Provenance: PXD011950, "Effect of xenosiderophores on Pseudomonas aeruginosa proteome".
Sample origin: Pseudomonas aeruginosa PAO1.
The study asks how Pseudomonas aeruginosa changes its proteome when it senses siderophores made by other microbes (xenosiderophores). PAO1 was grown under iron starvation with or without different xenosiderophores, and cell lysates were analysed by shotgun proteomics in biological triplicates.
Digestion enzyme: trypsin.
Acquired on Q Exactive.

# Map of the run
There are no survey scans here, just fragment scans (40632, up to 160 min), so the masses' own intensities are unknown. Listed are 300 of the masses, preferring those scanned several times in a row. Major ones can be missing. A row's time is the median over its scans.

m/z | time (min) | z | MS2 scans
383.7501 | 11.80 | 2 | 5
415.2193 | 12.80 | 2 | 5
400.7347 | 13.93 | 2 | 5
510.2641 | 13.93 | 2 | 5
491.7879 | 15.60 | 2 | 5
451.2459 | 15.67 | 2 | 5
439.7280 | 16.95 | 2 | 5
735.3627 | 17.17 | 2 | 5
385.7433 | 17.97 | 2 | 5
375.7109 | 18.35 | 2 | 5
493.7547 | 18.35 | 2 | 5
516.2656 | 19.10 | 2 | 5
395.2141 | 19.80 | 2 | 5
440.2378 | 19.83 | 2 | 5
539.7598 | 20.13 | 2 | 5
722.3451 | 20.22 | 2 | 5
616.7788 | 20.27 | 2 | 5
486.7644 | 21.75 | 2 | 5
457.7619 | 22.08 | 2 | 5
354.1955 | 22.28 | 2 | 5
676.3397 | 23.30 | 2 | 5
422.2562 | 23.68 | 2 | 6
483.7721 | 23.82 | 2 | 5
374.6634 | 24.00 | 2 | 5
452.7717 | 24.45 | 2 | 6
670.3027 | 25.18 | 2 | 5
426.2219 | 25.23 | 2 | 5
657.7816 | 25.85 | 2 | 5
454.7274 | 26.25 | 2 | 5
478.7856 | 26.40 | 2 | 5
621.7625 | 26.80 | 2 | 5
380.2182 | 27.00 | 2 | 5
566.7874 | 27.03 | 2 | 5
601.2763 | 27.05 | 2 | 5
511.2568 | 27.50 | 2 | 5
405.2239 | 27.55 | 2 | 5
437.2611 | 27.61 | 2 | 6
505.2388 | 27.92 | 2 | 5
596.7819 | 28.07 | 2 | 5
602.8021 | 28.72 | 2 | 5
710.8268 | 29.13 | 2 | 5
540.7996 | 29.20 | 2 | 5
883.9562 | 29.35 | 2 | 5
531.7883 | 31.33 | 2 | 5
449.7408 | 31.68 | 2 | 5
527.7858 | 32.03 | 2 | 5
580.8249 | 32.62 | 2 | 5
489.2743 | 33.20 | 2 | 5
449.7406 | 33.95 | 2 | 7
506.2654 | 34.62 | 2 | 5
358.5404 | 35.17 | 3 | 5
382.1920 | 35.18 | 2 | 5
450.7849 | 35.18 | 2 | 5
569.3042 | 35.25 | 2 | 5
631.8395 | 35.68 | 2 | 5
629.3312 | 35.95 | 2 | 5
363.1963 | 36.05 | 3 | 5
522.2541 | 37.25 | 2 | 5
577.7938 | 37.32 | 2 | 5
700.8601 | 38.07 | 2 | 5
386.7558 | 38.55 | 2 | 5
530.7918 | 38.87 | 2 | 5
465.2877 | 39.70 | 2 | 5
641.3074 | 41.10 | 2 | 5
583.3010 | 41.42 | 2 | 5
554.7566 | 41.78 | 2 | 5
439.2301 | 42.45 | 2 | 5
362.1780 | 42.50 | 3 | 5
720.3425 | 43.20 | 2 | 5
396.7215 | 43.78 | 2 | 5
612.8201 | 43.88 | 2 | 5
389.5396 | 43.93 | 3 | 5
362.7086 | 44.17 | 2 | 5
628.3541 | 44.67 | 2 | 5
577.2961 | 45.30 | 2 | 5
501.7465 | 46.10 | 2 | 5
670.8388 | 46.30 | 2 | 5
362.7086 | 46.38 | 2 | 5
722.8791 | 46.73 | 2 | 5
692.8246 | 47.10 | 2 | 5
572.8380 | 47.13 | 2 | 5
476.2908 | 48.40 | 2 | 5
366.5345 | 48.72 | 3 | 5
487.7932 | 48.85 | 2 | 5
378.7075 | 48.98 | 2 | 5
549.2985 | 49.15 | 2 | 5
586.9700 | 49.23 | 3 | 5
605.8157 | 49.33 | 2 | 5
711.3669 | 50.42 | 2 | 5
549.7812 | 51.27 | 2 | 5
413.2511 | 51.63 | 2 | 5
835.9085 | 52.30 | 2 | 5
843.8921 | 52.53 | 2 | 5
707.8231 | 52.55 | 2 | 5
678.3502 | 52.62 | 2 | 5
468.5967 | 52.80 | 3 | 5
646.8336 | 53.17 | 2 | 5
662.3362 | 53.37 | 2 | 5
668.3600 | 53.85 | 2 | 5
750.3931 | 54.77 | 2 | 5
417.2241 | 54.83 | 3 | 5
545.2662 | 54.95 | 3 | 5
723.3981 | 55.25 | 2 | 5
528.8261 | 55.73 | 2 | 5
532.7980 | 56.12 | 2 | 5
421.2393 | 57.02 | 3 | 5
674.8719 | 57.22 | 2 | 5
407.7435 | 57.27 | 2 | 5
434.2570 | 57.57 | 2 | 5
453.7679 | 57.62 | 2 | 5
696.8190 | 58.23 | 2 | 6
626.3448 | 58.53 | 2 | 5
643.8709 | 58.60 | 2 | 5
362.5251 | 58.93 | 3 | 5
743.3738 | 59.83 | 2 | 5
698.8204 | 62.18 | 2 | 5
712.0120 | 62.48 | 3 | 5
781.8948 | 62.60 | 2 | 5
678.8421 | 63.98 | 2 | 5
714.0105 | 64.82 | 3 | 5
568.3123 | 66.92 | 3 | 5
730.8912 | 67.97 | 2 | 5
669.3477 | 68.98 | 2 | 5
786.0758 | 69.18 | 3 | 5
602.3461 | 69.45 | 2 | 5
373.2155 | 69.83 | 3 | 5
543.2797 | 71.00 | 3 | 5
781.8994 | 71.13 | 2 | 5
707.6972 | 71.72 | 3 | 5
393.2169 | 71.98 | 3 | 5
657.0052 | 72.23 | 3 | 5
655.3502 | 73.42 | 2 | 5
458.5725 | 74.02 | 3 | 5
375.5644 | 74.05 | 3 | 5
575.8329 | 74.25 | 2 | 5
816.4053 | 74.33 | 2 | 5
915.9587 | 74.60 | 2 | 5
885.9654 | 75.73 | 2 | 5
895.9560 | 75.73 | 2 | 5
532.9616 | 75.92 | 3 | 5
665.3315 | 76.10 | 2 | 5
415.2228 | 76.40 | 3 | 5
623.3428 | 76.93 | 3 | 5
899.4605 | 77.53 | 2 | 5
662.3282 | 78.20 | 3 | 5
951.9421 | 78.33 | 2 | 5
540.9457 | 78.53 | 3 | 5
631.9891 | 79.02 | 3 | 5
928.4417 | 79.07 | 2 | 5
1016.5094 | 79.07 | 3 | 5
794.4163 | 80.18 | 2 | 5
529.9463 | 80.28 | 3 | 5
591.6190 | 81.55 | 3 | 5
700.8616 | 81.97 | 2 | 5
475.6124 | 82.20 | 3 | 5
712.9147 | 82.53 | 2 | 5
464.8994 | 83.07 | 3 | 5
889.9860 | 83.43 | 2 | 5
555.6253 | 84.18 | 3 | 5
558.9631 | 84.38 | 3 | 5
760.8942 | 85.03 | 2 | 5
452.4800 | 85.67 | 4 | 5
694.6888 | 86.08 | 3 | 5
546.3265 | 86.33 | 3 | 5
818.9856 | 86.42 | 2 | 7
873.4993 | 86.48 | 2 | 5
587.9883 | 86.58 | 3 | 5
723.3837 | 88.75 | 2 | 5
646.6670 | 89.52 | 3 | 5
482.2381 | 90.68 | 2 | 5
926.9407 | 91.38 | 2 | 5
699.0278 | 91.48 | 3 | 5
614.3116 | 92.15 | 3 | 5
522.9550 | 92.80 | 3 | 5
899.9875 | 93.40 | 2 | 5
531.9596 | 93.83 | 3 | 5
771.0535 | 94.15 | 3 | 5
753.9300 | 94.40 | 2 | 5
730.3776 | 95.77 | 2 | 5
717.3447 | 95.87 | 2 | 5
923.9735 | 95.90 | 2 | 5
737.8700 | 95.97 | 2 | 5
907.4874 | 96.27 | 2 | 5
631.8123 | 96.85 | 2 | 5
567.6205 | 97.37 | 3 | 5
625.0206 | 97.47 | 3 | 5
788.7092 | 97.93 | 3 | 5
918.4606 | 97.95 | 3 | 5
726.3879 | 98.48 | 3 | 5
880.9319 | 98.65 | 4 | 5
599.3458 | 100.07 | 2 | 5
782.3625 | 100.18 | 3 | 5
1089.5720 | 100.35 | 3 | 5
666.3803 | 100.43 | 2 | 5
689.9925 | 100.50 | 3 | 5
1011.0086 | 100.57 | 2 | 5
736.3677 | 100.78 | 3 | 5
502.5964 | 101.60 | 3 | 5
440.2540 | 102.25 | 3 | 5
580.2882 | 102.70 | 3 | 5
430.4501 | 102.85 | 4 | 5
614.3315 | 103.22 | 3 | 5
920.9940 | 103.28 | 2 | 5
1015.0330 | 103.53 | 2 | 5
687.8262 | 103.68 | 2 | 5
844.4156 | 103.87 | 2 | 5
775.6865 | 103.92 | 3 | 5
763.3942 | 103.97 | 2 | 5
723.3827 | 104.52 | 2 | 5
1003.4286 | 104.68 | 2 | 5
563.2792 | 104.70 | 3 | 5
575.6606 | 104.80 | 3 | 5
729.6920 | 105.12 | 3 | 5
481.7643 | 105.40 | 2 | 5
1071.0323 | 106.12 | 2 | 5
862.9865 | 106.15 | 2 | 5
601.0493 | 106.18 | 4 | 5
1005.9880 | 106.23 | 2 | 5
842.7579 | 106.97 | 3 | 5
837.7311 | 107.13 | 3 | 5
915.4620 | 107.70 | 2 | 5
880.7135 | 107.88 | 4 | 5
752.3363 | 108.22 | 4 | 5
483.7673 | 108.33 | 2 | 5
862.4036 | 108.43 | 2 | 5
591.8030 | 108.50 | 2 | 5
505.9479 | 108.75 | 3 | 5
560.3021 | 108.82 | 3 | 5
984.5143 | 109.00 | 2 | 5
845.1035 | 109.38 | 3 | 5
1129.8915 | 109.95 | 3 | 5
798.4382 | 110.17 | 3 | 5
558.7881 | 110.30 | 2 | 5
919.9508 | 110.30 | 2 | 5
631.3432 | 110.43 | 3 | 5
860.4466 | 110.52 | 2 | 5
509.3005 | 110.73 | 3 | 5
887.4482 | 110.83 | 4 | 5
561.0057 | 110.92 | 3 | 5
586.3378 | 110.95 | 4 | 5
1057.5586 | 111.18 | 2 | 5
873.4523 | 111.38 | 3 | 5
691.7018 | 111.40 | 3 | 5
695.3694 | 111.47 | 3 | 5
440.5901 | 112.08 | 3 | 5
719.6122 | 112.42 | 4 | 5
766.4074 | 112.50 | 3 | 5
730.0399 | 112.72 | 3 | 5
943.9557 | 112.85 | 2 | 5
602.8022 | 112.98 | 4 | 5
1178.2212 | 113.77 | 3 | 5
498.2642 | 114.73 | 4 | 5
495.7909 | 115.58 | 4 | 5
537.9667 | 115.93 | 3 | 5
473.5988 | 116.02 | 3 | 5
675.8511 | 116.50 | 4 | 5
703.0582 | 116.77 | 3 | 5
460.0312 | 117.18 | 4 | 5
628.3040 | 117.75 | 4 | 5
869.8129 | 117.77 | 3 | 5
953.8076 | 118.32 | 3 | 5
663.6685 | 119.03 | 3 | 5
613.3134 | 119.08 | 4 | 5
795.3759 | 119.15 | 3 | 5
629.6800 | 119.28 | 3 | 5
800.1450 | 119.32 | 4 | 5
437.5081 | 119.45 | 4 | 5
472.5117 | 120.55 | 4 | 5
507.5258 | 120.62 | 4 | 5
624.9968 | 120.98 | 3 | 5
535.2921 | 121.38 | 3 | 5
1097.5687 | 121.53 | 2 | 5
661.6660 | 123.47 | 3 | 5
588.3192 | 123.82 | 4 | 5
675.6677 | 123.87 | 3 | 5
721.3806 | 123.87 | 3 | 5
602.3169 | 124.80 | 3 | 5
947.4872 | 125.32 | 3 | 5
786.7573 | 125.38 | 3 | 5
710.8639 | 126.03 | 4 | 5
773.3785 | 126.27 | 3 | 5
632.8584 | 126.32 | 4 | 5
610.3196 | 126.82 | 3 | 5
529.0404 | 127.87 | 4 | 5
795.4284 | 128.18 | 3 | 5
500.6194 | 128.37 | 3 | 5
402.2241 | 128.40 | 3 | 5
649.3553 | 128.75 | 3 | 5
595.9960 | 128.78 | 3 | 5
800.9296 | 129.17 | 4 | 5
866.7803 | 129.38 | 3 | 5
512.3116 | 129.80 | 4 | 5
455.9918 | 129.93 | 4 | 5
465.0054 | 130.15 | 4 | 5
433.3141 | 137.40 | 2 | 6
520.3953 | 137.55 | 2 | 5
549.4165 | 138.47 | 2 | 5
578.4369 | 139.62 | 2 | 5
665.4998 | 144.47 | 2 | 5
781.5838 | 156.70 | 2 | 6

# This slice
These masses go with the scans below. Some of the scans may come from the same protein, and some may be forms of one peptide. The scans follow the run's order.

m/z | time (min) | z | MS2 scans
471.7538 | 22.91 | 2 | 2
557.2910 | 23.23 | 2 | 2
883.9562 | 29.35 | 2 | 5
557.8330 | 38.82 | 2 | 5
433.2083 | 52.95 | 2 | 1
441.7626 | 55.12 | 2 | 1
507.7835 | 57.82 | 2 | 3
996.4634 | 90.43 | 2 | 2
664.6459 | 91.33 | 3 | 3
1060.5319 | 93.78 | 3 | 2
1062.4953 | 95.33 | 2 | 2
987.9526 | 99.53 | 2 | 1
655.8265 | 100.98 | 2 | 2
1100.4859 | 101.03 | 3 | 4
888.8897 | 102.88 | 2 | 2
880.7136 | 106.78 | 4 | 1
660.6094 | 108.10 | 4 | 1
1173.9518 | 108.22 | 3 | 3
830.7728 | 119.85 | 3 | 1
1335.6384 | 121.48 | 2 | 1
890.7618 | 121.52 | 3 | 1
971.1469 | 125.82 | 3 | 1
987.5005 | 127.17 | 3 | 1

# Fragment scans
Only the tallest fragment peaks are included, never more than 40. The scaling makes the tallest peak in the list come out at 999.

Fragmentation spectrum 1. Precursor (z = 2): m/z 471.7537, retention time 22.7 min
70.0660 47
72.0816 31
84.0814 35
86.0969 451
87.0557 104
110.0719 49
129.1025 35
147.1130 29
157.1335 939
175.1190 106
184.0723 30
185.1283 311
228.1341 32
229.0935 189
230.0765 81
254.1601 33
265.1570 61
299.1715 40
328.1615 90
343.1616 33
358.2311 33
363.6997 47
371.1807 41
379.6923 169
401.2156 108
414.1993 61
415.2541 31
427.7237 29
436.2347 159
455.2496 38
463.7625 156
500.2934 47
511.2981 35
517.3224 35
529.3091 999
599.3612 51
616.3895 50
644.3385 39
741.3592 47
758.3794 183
Matches:
#1 ALNDPREK (prob. 99%)
Peak labels: 147.1130 is y1, 529.3091 is y4, 265.1570 is y4²⁺, 644.3385 is y5, 758.3794 is y6, 379.6923 is y6²⁺, 436.2347 is y7²⁺, 185.1283 is b2, 299.1715 is b3, 414.1993 is b4, 129.1025 is y1-H2O, 511.2981 is y4-H2O, 741.3592 is y6-NH3, 371.1807 is y6-NH3²⁺, 427.7237 is y7-NH3²⁺, 157.1335 is a2, 228.1341 is internal LN, 230.0765 is internal ND, 254.1601 is internal PR, 343.1616 is internal LND, 70.0660 is imm P, 84.0814 is imm K-NH3, 86.0969 is imm L/I, 87.0557 is imm N

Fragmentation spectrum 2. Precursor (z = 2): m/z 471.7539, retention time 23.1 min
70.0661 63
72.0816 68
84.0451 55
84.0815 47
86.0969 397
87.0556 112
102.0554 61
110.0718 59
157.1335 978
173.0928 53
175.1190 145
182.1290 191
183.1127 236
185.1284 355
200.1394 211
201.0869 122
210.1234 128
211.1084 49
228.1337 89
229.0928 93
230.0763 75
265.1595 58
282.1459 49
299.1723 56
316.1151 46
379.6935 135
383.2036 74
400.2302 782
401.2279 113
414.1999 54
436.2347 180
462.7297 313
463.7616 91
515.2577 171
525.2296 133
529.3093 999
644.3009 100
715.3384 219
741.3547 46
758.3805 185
The same precursor as scan 1 and at about the same time. Shared peaks include that scan's b2, b3, b4, y4, y4²⁺, y6, y6²⁺ and y7²⁺.
Matches:
#1 ALNDPREK (prob. 95%)
Peak labels: 529.3093 is y4, 265.1595 is y4²⁺, 758.3805 is y6, 379.6935 is y6²⁺, 436.2347 is y7²⁺, 185.1284 is b2, 299.1723 is b3, 414.1999 is b4, 741.3547 is y6-NH3, 282.1459 is b3-NH3, 157.1335 is a2, 230.0763 is internal ND, 383.2036 is internal PRE, 70.0661 is imm P, 84.0451 is imm E-H2O, 84.0815 is imm K-NH3, 86.0969 is imm L/I, 87.0556 is imm N, 102.0554 is imm E
Likely interfering peptide: QVAEDPQR/2 at m/z 471.74, with 175.1190 is y1, 228.1337 is b2, 400.2302 is y3, 515.2577 is y4, 644.3009 is y5, 715.3384 is y6

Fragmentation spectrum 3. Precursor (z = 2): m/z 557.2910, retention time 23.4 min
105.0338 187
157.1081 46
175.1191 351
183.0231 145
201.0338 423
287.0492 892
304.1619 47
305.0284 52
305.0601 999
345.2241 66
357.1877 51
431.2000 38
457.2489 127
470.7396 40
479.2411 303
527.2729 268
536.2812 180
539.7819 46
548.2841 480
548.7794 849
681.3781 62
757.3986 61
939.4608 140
Matches:
#1 AERPAREER (prob. 99%)
Peak labels: 175.1191 is y1, 304.1619 is y2, 757.3986 is y6, 457.2489 is y7²⁺, 357.1877 is b3, 681.3781 is b6, 939.4608 is b8, 157.1081 is y1-H2O, 548.2841 is prec-H2O²⁺, 548.7794 is prec-NH3²⁺

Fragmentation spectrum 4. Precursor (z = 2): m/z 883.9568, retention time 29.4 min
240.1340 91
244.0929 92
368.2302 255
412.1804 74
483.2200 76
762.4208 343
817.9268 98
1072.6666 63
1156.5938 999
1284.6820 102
Matches:
#1 DQPAAKPAETSKPAAER (prob. 90%)
Peak labels: 1156.5938 is y11, 1284.6820 is y12, 762.4208 is y15²⁺, 244.0929 is b2, 412.1804 is b4, 483.2200 is b5, 817.9268 is y16-NH3²⁺, 240.1340 is internal PAA, 368.2302 is internal PAAK

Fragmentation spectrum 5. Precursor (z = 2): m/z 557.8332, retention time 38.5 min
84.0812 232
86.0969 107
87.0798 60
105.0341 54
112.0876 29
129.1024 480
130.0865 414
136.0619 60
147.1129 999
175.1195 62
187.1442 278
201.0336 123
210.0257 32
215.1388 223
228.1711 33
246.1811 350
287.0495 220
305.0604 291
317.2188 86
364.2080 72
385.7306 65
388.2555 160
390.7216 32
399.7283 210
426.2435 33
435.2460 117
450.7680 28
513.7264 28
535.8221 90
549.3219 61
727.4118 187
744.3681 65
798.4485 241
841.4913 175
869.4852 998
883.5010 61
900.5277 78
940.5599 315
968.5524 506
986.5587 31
Matches:
#1 TLVRQEAAVK (prob. 99%)
Peak labels: 147.1129 is y1, 246.1811 is y2, 317.2188 is y3, 388.2555 is y4, 900.5277 is y8, 450.7680 is y8²⁺, 215.1388 is b2, 727.4118 is b6, 364.2080 is b6²⁺, 798.4485 is b7, 399.7283 is b7²⁺, 869.4852 is b8, 435.2460 is b8²⁺, 968.5524 is b9, 129.1024 is y1-H2O, 130.0865 is y1-NH3, 228.1711 is y2-H2O, 883.5010 is y8-NH3, 390.7216 is b7-H2O²⁺, 426.2435 is b8-H2O²⁺, 187.1442 is a2, 841.4913 is a8, 940.5599 is a9, 549.3219 is prec-NH3²⁺, 84.0812 is imm K-NH3, 86.0969 is imm L/I, 112.0876 is imm R-NH3

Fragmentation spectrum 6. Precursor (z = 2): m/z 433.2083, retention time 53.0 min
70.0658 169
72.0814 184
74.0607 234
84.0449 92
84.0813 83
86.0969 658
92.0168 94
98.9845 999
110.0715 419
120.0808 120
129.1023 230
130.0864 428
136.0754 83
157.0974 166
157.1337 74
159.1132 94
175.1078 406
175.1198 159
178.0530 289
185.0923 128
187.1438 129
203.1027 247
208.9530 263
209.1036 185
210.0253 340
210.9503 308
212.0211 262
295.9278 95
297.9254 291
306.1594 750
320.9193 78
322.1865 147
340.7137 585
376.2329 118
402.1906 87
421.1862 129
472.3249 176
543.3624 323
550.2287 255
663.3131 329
Matches:
#1 TTLEDMR (prob. 99%)
Peak labels: 175.1198 is y1, 306.1594 is y2, 421.1862 is y3, 550.2287 is y4, 663.3131 is y5, 203.1027 is b2, 185.0923 is b2-H2O, 74.0607 is a1, 175.1078 is a2, 84.0449 is imm E-H2O, 86.0969 is imm L/I

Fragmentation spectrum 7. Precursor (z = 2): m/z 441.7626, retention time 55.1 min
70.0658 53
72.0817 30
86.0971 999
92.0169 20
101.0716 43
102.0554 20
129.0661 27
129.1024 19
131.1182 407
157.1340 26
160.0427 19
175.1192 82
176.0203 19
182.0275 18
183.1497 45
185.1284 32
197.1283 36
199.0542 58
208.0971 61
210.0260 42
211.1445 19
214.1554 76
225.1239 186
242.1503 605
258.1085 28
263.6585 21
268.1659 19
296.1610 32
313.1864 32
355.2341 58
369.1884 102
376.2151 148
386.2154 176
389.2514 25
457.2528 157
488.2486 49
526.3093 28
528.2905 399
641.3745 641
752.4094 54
Matches:
#1 LQLAAPNR (prob. 99%)
Peak labels: 175.1192 is y1, 386.2154 is y3, 457.2528 is y4, 528.2905 is y5, 641.3745 is y6, 242.1503 is b2, 355.2341 is b3, 369.1884 is y3-NH3, 752.4094 is y7-NH3, 225.1239 is b2-NH3, 214.1554 is a2, 157.1340 is internal LA-CO, 185.1284 is internal LA, 313.1864 is internal QLA, 70.0658 is imm P, 86.0971 is imm L/I, 101.0716 is imm Q

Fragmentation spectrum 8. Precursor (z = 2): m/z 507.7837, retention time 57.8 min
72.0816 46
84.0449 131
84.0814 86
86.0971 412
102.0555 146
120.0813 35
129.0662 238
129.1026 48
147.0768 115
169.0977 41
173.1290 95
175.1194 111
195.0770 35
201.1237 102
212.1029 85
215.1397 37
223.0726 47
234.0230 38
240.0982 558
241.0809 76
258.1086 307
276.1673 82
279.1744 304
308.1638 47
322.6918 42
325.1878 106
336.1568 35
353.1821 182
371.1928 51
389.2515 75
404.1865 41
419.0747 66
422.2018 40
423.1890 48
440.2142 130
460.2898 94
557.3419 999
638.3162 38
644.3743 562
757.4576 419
Matches:
#1 EQLSPALTR (prob. 99%)
Peak labels: 175.1194 is y1, 276.1673 is y2, 389.2515 is y3, 460.2898 is y4, 557.3419 is y5, 279.1744 is y5²⁺, 644.3743 is y6, 322.6918 is y6²⁺, 757.4576 is y7, 258.1086 is b2, 371.1928 is b3, 240.0982 is b2-H2O, 241.0809 is b2-NH3, 353.1821 is b3-H2O, 440.2142 is b4-H2O, 102.0555 is a1, 169.0977 is internal PA, 173.1290 is internal LS-CO, 201.1237 is internal LS, 215.1397 is internal LT, 84.0449 is imm E-H2O, 86.0971 is imm L/I

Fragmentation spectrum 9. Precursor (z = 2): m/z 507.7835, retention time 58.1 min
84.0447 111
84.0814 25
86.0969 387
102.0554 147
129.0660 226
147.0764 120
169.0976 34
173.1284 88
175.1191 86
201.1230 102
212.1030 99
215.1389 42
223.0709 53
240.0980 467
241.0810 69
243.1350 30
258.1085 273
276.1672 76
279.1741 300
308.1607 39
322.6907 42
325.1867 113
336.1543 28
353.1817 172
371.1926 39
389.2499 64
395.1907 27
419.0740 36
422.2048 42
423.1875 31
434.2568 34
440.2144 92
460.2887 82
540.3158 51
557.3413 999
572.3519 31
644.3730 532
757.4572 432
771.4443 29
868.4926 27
Same precursor as scan 8 and at about the same time. Shared peaks include scan 8's y2, y3, y4, y5, y5²⁺, y6, y6²⁺ and y7.
Matches:
#1 EQLSPALTR (prob. 99%)
Peak labels: 175.1191 is y1, 276.1672 is y2, 389.2499 is y3, 460.2887 is y4, 557.3413 is y5, 279.1741 is y5²⁺, 644.3730 is y6, 322.6907 is y6²⁺, 757.4572 is y7, 258.1085 is b2, 371.1926 is b3, 540.3158 is y5-NH3, 868.4926 is y8-NH3, 434.2568 is y8-H2O²⁺, 240.0980 is b2-H2O, 241.0810 is b2-NH3, 353.1817 is b3-H2O, 440.2144 is b4-H2O, 102.0554 is a1, 169.0976 is internal PA, 173.1284 is internal LS-CO, 201.1230 is internal LS, 215.1389 is internal LT, 84.0447 is imm E-H2O, 86.0969 is imm L/I

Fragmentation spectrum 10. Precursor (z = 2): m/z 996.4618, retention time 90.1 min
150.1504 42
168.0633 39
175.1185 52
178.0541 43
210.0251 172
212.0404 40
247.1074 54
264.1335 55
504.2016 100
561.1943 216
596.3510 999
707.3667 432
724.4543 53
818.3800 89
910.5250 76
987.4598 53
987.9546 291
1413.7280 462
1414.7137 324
Matches:
#1 QYGDDPGGYEWKPPAGVR (prob. 90%)
Peak labels: 175.1185 is y1, 596.3510 is y6, 910.5250 is y8, 1413.7280 is y13, 707.3667 is y13²⁺, 561.1943 is b5-H2O, 264.1335 is a2, 987.4598 is prec-H2O²⁺, 987.9546 is prec-NH3²⁺

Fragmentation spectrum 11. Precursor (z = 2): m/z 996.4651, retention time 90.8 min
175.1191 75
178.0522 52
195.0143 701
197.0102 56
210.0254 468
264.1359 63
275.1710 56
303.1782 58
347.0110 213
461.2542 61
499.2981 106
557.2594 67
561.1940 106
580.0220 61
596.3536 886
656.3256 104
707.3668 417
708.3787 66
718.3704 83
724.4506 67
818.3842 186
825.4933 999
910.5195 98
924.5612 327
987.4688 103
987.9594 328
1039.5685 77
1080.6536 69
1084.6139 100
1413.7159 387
Same precursor as scan 10. Shared peaks include scan 10's y1, y6, y8, y13 and y13²⁺.
Matches:
#1 QYGDDPGGYEWKPPAGVR (prob. 90%)
Peak labels: 175.1191 is y1, 499.2981 is y5, 596.3536 is y6, 724.4506 is y7, 910.5195 is y8, 1039.5685 is y9, 1413.7159 is y13, 707.3668 is y13²⁺, 561.1940 is b5-H2O, 264.1359 is a2, 987.4688 is prec-H2O²⁺, 987.9594 is prec-NH3²⁺

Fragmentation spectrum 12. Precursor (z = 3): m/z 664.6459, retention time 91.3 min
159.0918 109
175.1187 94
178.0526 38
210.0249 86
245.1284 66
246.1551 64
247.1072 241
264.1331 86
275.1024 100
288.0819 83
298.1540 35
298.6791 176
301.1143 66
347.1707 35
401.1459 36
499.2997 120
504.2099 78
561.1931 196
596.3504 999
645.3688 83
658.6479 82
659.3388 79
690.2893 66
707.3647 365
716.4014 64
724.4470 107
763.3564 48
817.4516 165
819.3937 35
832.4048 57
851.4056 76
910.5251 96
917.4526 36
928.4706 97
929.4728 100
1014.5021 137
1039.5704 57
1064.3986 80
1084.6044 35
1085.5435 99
The same neutral mass as scan 11, at another charge. Shared peaks include that scan's y1, y5, y6, y7, y8, y9 and y13²⁺.
Matches:
#1 QYGDDPGGYEWKPPAGVR (prob. 90%)
Peak labels: 175.1187 is y1, 499.2997 is y5, 596.3504 is y6, 298.6791 is y6²⁺, 724.4470 is y7, 910.5251 is y8, 1039.5704 is y9, 707.3647 is y13²⁺, 275.1024 is b2-NH3, 561.1931 is b5-H2O, 1064.3986 is b10-H2O, 264.1331 is a2, 658.6479 is prec-H2O³⁺, 288.0819 is internal GDD, 504.2099 is internal PGGYE, 690.2893 is internal PGGYEW, 159.0918 is imm W

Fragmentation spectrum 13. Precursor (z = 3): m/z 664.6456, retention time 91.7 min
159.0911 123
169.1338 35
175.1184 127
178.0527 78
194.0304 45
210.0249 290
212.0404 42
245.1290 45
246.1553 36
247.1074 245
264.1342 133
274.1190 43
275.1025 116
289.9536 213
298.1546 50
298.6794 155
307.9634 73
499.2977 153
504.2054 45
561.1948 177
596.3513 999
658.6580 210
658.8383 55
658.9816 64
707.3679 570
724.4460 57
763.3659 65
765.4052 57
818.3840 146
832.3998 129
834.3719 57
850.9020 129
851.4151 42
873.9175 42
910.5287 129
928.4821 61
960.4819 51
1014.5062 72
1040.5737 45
Same neutral mass as scan 11, at another charge. Shared peaks include scan 11's y1, y5, y6, y7, y8 and y13²⁺.
Matches:
#1 QYGDDPGGYEWKPPAGVR (prob. 90%)
Peak labels: 175.1184 is y1, 499.2977 is y5, 596.3513 is y6, 298.6794 is y6²⁺, 724.4460 is y7, 910.5287 is y8, 658.8383 is y12²⁺, 707.3679 is y13²⁺, 850.9020 is y16²⁺, 274.1190 is b2-H2O, 275.1025 is b2-NH3, 561.1948 is b5-H2O, 264.1342 is a2, 504.2054 is internal PGGYE, 159.0911 is imm W

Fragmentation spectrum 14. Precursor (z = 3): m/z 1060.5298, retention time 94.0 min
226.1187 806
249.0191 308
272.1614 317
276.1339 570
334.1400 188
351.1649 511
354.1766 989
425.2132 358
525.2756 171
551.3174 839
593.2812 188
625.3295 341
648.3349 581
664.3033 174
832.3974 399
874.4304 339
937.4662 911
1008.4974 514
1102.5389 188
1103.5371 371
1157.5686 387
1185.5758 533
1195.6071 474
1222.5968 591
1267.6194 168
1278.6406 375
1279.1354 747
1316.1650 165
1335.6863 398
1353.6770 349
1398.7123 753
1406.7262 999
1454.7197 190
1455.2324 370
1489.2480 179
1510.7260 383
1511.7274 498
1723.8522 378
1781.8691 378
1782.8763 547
Matches:
#1 TVAPQQPAPQHTEAPVEPAKPMPEPSLFQG (prob. 90%)
Peak labels: 351.1649 is y3, 648.3349 is y6, 874.4304 is y8, 1102.5389 is y10, 1398.7123 is y13, 1723.8522 is y16, 1454.7197 is y27²⁺, 272.1614 is b3, 625.3295 is b6, 1781.8691 is b17, 334.1400 is y3-NH3, 1510.7260 is y14-NH3, 1185.5758 is y22-NH3²⁺, 1406.7262 is b27-NH3²⁺, 354.1766 is internal PQQ, 425.2132 is internal APQQ, 664.3033 is internal PQHTEA, 1455.2324 is y27²⁺+i, 1511.7274 is y14-NH3+i, 1782.8763 is b17+i

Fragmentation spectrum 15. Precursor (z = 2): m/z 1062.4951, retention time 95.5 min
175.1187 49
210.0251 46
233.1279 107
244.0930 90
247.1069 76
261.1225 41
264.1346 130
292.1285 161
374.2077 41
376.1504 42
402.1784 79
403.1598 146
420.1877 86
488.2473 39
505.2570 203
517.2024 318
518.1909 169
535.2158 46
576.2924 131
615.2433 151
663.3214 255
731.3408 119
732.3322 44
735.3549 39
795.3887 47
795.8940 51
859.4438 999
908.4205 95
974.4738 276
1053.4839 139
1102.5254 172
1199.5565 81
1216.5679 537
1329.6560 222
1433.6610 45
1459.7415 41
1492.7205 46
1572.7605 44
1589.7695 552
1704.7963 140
Matches:
#1 QYQDPYLNQDPVSAGC(cam)LR (prob. 99%)
Peak labels: 175.1187 is y1, 505.2570 is y4, 576.2924 is y5, 663.3214 is y6, 859.4438 is y8, 974.4738 is y9, 1102.5254 is y10, 1216.5679 is y11, 1329.6560 is y12, 1492.7205 is y13, 1589.7695 is y14, 795.3887 is y14²⁺, 1704.7963 is y15, 292.1285 is b2, 420.1877 is b3, 535.2158 is b4, 908.4205 is b7, 1199.5565 is y11-NH3, 402.1784 is b3-H2O, 403.1598 is b3-NH3, 517.2024 is b4-H2O, 518.1909 is b4-NH3, 615.2433 is b5-NH3, 264.1346 is a2, 1053.4839 is prec-H2O²⁺, 233.1279 is internal PY-CO, 244.0930 is internal QD, 261.1225 is internal PY, 374.2077 is internal PYL, 376.1504 is internal DPY, 488.2473 is internal PYLN, 795.8940 is y14²⁺+i

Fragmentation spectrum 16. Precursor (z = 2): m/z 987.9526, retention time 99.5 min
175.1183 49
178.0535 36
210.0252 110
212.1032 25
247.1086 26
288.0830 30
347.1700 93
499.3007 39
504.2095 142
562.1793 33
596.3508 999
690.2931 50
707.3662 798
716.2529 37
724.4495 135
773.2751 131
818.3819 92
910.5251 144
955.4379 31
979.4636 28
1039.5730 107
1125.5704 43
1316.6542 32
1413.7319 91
Against scan 10, the neutral mass is about 17.02 Da lighter. Recurring here: that scan's y1, y6, y8, y13 and y13²⁺.
Matches:
#1 (pyro)-QYGDDPGGYEWKPPAGVR (prob. 99%)
Peak labels: 175.1183 is y1, 499.3007 is y5, 596.3508 is y6, 724.4495 is y7, 910.5251 is y8, 1039.5730 is y9, 1413.7319 is y13, 707.3662 is y13²⁺, 562.1793 is b5, 716.2529 is b7, 773.2751 is b8, 690.2931 is b12²⁺, 247.1086 is a2, 212.1032 is internal PGG, 288.0830 is internal GDD, 504.2095 is internal PGGYE

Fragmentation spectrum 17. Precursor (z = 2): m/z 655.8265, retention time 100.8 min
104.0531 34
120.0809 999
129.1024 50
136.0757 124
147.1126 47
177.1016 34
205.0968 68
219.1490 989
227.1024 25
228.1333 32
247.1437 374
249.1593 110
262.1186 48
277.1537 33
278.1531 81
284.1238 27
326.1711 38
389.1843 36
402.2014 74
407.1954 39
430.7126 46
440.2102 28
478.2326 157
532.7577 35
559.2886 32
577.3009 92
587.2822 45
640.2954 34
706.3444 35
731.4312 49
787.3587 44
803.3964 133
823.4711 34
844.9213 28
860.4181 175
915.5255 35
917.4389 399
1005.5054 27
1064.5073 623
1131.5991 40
Matches:
#1 FVFGGPEVAEMK (prob. 99%)
Peak labels: 147.1126 is y1, 278.1531 is y2, 407.1954 is y3, 478.2326 is y4, 577.3009 is y5, 706.3444 is y6, 803.3964 is y7, 402.2014 is y7²⁺, 860.4181 is y8, 430.7126 is y8²⁺, 917.4389 is y9, 1064.5073 is y10, 532.7577 is y10²⁺, 247.1437 is b2, 129.1024 is y1-H2O, 389.1843 is y3-H2O, 559.2886 is y5-H2O, 219.1490 is a2, 177.1016 is internal FG-CO, 205.0968 is internal FG, 227.1024 is internal PE, 262.1186 is internal FGG, 284.1238 is internal GPE, 326.1711 is internal PEV, 104.0531 is imm M, 120.0809 is imm F

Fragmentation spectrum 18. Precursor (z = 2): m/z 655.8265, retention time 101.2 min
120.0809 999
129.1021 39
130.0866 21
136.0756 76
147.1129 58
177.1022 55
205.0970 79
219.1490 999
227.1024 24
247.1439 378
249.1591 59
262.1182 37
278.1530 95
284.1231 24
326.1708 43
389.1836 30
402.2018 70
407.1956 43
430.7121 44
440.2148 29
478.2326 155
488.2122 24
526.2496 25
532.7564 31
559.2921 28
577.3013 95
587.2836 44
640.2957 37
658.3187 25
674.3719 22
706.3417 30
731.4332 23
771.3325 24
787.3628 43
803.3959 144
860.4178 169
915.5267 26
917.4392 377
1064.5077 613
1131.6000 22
The same precursor as scan 17 and at about the same time. The peaks in common include scan 17's y6, y7, y7²⁺, y8, y8²⁺, y9, y10 and y10²⁺.
Matches:
#1 FVFGGPEVAEMK (prob. 99%)
Peak labels: 147.1129 is y1, 278.1530 is y2, 407.1956 is y3, 478.2326 is y4, 577.3013 is y5, 706.3417 is y6, 803.3959 is y7, 402.2018 is y7²⁺, 860.4178 is y8, 430.7121 is y8²⁺, 917.4392 is y9, 1064.5077 is y10, 532.7564 is y10²⁺, 247.1439 is b2, 129.1021 is y1-H2O, 130.0866 is y1-NH3, 389.1836 is y3-H2O, 559.2921 is y5-H2O, 219.1490 is a2, 177.1022 is internal FG-CO, 205.0970 is internal FG, 227.1024 is internal PE, 262.1182 is internal FGG, 284.1231 is internal GPE, 326.1708 is internal PEV, 526.2496 is internal PEVAE, 120.0809 is imm F

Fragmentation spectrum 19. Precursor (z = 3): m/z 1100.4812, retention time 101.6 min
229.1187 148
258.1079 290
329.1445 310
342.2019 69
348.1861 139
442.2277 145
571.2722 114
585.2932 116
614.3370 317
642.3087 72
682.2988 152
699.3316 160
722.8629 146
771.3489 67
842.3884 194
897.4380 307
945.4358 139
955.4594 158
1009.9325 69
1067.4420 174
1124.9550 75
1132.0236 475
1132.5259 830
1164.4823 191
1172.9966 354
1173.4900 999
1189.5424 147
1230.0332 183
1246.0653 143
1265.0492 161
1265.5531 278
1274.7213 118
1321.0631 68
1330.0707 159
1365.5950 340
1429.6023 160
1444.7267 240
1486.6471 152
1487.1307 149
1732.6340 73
Matches:
#1 DAAALEAEALPNDESLEQDEQDDTDGERPR (prob. 90%)
Peak labels: 614.3370 is y5, 945.4358 is y8, 1009.9325 is y17²⁺, 1067.4420 is y18²⁺, 1172.9966 is y20²⁺, 1265.0492 is y22²⁺, 1429.6023 is y25²⁺, 258.1079 is b3, 329.1445 is b4, 442.2277 is b5, 571.2722 is b6, 642.3087 is b7, 771.3489 is b8, 842.3884 is b9, 955.4594 is b10, 1164.4823 is y20-NH3²⁺, 1321.0631 is y23-NH3²⁺, 1265.5531 is y22²⁺+i

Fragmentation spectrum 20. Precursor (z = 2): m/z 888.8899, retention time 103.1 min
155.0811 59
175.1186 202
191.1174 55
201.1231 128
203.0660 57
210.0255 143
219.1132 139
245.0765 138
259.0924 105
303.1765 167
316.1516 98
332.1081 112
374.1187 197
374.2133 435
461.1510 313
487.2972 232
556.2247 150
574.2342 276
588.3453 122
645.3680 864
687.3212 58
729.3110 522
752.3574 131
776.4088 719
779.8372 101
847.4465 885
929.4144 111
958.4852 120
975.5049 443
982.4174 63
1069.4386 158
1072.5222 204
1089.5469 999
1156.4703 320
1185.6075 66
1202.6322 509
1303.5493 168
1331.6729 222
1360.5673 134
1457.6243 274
Matches:
#1 FATPGFSSDDADDLYR (prob. 99%)
Peak labels: 175.1186 is y1, 752.3574 is y6, 982.4174 is y8, 1069.4386 is y9, 1156.4703 is y10, 1303.5493 is y11, 1360.5673 is y12, 1457.6243 is y13, 729.3110 is y13²⁺, 779.8372 is y14²⁺, 219.1132 is b2, 191.1174 is a2
Likely interfering peptide: ISDEELNQAMGTIAQR/2 at m/z 888.43, with 201.1231 is b2, 303.1765 is y2, 316.1516 is b3, 374.2133 is y3, 487.2972 is y4, 574.2342 is b5, 588.3453 is y5, 645.3680 is y6, 687.3212 is b6, 776.4088 is y7, 847.4465 is y8, 975.5049 is y9, 1089.5469 is y10, 1202.6322 is y11, 1331.6729 is y12

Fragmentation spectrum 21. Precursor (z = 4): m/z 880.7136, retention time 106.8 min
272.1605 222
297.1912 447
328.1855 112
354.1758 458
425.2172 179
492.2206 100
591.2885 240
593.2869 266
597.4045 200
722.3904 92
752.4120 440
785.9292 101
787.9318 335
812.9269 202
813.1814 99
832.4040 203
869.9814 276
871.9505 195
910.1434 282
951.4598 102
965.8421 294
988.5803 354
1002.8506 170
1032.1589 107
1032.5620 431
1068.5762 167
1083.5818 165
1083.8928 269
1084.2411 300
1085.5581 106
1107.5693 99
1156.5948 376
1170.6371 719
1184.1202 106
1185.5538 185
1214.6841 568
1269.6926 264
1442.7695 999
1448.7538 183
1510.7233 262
Compared with scan 14, the neutral mass is about 340.26 Da heavier. Shared peaks include that scan's b3. Moved by the same mass: that scan's y6 to 988.5803 (y9 here), y8 to 1214.6841 (y11 here), y10 to 1442.7695 (y13 here).
Matches:
#1 TVAPQQPAPQHTEAPVEPAKPMPEPSLFQGLVK (prob. 90%)
Peak labels: 988.5803 is y9, 1214.6841 is y11, 1442.7695 is y13, 785.9292 is y14²⁺, 869.9814 is y16²⁺, 1032.5620 is y19²⁺, 965.8421 is y27³⁺, 812.9269 is y30⁴⁺, 272.1605 is b3, 722.3904 is b7, 297.1912 is internal PAK, 354.1758 is internal PQQ, 425.2172 is internal APQQ, 813.1814 is y30⁴⁺+i
Likely interfering peptide: ADAPHVSDEELPVLLR/2 at m/z 880.97, with 492.2206 is b5, 591.2885 is b6, 597.4045 is y5, 1170.6371 is y10

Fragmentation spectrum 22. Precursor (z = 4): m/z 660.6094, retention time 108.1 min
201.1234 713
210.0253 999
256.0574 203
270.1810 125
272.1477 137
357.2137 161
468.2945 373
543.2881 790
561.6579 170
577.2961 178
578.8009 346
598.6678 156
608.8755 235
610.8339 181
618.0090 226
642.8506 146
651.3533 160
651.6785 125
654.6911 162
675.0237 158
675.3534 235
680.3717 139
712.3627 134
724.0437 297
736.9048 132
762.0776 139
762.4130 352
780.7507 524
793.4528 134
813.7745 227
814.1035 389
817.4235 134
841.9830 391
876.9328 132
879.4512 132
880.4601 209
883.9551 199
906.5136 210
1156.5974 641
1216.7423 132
Matches:
#1 SLVGLFAGKDQPAAKPAETSKPAAER (prob. 90%)
Peak labels: 543.2881 is y5, 272.1477 is y5²⁺, 1156.5974 is y11, 578.8009 is y11²⁺, 762.4130 is y15²⁺, 883.9551 is y17²⁺, 675.0237 is y20³⁺, 724.0437 is y21³⁺, 780.7507 is y23³⁺, 813.7745 is y24³⁺, 201.1234 is b2, 357.2137 is b4, 642.8506 is b13²⁺, 270.1810 is internal LVG, 675.3534 is y20³⁺+i, 814.1035 is y24³⁺+i

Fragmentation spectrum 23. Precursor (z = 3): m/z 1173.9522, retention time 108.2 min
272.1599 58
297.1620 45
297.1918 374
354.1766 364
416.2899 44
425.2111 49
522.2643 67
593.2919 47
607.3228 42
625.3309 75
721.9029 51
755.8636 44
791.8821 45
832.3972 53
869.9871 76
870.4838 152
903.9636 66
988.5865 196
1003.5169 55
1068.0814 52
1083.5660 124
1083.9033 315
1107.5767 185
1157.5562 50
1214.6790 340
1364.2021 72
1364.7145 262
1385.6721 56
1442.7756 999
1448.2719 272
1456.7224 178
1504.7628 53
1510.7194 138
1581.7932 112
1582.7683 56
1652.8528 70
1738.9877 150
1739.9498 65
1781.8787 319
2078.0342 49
The same neutral mass as scan 21, at another charge. Shared peaks include that scan's b3, y9, y11, y13 and y16²⁺.
Matches:
#1 TVAPQQPAPQHTEAPVEPAKPMPEPSLFQGLVK (prob. 90%)
Peak labels: 416.2899 is y4, 988.5865 is y9, 1214.6790 is y11, 1442.7756 is y13, 721.9029 is y13²⁺, 1738.9877 is y16, 869.9871 is y16²⁺, 1068.0814 is y20²⁺, 1364.2021 is y25²⁺, 1448.2719 is y27²⁺, 1083.5660 is y30³⁺, 272.1599 is b3, 625.3309 is b6, 1385.6721 is b13, 1456.7224 is b14, 1652.8528 is b16, 1781.8787 is b17, 2078.0342 is b20, 607.3228 is b6-H2O, 297.1918 is internal PAK, 354.1766 is internal PQQ, 870.4838 is y16²⁺+i, 1083.9033 is y30³⁺+i

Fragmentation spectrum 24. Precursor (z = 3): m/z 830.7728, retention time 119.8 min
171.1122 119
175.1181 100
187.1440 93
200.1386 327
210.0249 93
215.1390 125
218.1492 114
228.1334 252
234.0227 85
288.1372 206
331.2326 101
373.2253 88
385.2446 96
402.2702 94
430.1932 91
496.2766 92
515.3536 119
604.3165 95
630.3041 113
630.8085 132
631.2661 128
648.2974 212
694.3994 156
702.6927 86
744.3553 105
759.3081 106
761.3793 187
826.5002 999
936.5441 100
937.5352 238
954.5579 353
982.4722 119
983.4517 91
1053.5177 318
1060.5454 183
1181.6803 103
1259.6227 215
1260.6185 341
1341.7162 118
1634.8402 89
Matches:
#1 GLITPPNYPINEGTSLEPFFKR (prob. 90%)
Peak labels: 175.1181 is y1, 694.3994 is y5, 936.5441 is y7, 1634.8402 is y14, 1053.5177 is y18²⁺, 171.1122 is b2, 385.2446 is b4

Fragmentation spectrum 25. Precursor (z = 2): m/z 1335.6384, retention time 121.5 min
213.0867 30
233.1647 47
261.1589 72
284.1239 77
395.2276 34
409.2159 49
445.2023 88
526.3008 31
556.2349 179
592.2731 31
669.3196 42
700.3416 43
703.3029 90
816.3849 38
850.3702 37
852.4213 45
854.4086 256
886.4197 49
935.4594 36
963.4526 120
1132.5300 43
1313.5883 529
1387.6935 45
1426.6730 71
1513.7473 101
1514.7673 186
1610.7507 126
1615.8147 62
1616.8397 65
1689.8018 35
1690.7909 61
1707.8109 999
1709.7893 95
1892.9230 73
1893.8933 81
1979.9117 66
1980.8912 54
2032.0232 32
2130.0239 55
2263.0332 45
Matches:
#1 IFFPDASGQPPSLPGGSEWYQAYR (prob. 90%)
Peak labels: 409.2159 is y3, 700.3416 is y5, 886.4197 is y6, 1313.5883 is y11, 1426.6730 is y12, 1610.7507 is y14, 1707.8109 is y15, 854.4086 is y15²⁺, 1979.9117 is y18, 2263.0332 is y21, 261.1589 is b2, 963.4526 is b9, 1689.8018 is y15-H2O, 1690.7909 is y15-NH3, 233.1647 is a2, 935.4594 is a9, 213.0867 is internal PD, 284.1239 is internal PDA, 395.2276 is internal PPSL, 556.2349 is internal PDASGQ

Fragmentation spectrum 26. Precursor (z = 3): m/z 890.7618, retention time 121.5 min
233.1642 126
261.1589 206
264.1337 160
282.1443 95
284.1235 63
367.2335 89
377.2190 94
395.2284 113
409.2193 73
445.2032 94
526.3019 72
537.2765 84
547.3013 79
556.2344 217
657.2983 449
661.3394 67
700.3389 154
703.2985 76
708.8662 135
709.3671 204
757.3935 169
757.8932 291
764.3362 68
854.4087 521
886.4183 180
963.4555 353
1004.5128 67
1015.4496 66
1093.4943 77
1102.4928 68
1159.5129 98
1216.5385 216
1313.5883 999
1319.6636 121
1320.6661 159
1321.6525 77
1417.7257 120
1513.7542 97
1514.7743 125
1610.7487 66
The same neutral mass as scan 25, at another charge and at about the same time. Shared peaks include scan 25's b2, b9, y3, y5, y6, y11, y14 and y15²⁺.
Matches:
#1 IFFPDASGQPPSLPGGSEWYQAYR (prob. 99%)
Peak labels: 409.2193 is y3, 537.2765 is y4, 700.3389 is y5, 886.4183 is y6, 1102.4928 is y8, 1159.5129 is y9, 1216.5385 is y10, 1313.5883 is y11, 657.2983 is y11²⁺, 1610.7487 is y14, 854.4087 is y15²⁺, 261.1589 is b2, 963.4555 is b9, 233.1642 is a2, 264.1337 is internal PPS-H2O, 282.1443 is internal PPS, 284.1235 is internal PDA, 395.2284 is internal PPSL, 556.2344 is internal PDASGQ
Likely interfering peptide: AVQNILTNSITPPPAFLTENPQFR/3 at m/z 890.14, with 547.3013 is y4, 661.3394 is y5, 1004.5128 is y8, 1319.6636 is y11

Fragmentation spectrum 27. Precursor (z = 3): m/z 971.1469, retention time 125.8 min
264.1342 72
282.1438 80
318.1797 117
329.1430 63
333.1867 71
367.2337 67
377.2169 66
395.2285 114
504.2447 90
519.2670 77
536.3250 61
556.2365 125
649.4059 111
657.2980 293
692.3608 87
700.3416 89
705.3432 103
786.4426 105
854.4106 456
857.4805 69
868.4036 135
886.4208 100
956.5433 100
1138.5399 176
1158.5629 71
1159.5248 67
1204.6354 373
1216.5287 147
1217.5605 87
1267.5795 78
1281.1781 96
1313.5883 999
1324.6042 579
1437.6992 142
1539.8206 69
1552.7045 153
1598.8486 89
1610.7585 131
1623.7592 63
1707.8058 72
Against scan 26, the neutral mass is about 241.16 Da heavier. Recurring here: scan 26's y5, y6, y9, y10, y11, y11²⁺, y14 and y15²⁺. Shifted by that mass: that scan's b9 to 1204.6354 (b11 here).
Matches:
#1 IKIFFPDASGQPPSLPGGSEWYQAYR (prob. 90%)
Peak labels: 700.3416 is y5, 886.4208 is y6, 1159.5248 is y9, 1216.5287 is y10, 1313.5883 is y11, 657.2980 is y11²⁺, 1610.7585 is y14, 1707.8058 is y15, 854.4106 is y15²⁺, 649.4059 is b5, 1204.6354 is b11, 1598.8486 is b15, 519.2670 is y4-H2O, 264.1342 is internal PPS-H2O, 282.1438 is internal PPS, 395.2285 is internal PPSL, 536.3250 is internal KIFF, 556.2365 is internal PDASGQ

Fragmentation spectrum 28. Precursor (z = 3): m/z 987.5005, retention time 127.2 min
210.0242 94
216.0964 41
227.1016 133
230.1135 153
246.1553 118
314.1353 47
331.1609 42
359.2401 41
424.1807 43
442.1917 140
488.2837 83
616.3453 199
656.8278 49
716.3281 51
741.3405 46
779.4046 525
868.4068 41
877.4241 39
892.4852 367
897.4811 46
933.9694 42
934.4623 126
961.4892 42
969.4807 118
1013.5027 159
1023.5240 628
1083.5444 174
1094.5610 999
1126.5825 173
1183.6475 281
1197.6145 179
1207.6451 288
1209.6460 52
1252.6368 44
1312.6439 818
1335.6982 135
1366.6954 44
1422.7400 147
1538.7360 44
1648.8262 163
Matches:
#1 TQADSGRPTVIADPESQLAMLYQEIAR (prob. 99%)
Peak labels: 246.1553 is y2, 359.2401 is y3, 488.2837 is y4, 616.3453 is y5, 779.4046 is y6, 892.4852 is y7, 1023.5240 is y8, 1094.5610 is y9, 1207.6451 is y10, 1335.6982 is y11, 1422.7400 is y12, 1648.8262 is y14, 230.1135 is b2, 716.3281 is b7, 1013.5027 is b10, 1126.5825 is b11, 1197.6145 is b12, 1312.6439 is b13, 656.8278 is b13²⁺, 1538.7360 is b15, 877.4241 is b17²⁺, 933.9694 is b18²⁺, 969.4807 is b19²⁺, 868.4068 is b17-H2O²⁺, 216.0964 is internal SQ, 227.1016 is internal PE, 314.1353 is internal PES, 442.1917 is internal PESQ

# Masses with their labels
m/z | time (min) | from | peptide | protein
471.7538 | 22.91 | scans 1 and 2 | ALNDPREK | rne
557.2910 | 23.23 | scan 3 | AERPAREER | rne
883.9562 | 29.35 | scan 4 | DQPAAKPAETSKPAAER | rne
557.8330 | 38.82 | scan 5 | TLVRQEAAVK | rne
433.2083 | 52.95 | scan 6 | TTLEDMR | Flavohemoglobin expression-modulating QEGLA motif protein (Q9HXU3)
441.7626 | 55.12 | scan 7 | LQLAAPNR | FAD-binding FR-type domain-containing protein (Q9I282)
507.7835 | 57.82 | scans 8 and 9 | EQLSPALTR | FAD-binding FR-type domain-containing protein (Q9I282)
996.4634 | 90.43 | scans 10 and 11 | QYGDDPGGYEWKPPAGVR | FAD-binding FR-type domain-containing protein (Q9I282)
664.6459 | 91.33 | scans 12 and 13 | QYGDDPGGYEWKPPAGVR | FAD-binding FR-type domain-containing protein (Q9I282)
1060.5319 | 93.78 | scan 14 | TVAPQQPAPQHTEAPVEPAKPMPEPSLFQG | rne
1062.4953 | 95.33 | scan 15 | QYQDPYLNQDPVSAGC(cam)LR | Iron-sulfur cluster carrier protein (Q9HYC8)
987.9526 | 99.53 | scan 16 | (pyro)-QYGDDPGGYEWKPPAGVR | FAD-binding FR-type domain-containing protein (Q9I282)
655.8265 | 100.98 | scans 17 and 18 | FVFGGPEVAEMK | FAD-binding FR-type domain-containing protein (Q9I282)
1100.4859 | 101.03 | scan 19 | DAAALEAEALPNDESLEQDEQDDTDGERPR | rne
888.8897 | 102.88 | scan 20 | FATPGFSSDDADDLYR | Uncharacterized protein (Q9HZ02)
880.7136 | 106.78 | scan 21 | TVAPQQPAPQHTEAPVEPAKPMPEPSLFQGLVK | rne
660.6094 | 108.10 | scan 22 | SLVGLFAGKDQPAAKPAETSKPAAER | rne
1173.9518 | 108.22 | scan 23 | TVAPQQPAPQHTEAPVEPAKPMPEPSLFQGLVK | rne
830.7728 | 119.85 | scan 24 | GLITPPNYPINEGTSLEPFFKR | Uncharacterized protein (Q9HZ02)
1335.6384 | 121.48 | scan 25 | IFFPDASGQPPSLPGGSEWYQAYR | FAD-binding FR-type domain-containing protein (Q9I282)
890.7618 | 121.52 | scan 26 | IFFPDASGQPPSLPGGSEWYQAYR | FAD-binding FR-type domain-containing protein (Q9I282)
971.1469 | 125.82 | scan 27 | IKIFFPDASGQPPSLPGGSEWYQAYR | FAD-binding FR-type domain-containing protein (Q9I282)
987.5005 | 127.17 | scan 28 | TQADSGRPTVIADPESQLAMLYQEIAR | Iron-sulfur cluster carrier protein (Q9HYC8)

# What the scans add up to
- Scans 1, 2, 3, 4, 5, 14, 19, 21, 22 and 23: 8 peptides of Ribonuclease E (rne, Q9HZM8). These scans cover residues 517-585, 647-655, 730-759 and 951-958 of its 1057 residues.
- Scans 7, 8, 9, 10, 11, 12, 13, 16, 17, 18, 25, 26 and 27: 6 peptides of FAD-binding FR-type domain-containing protein (PA2033, Q9I282). These scans cover residues 17-37, 45-70 and 121-146 of its 302 residues.
- Scans 15 and 28: 2 peptides of Iron-sulfur cluster carrier protein (PA3481, Q9HYC8). These scans cover residues 15-32 and 314-340 of its 364 residues.
- Scans 20 and 24: 2 peptides of Uncharacterized protein (PA3238, Q9HZ02). These scans cover residues 149-164 and 310-331 of its 453 residues.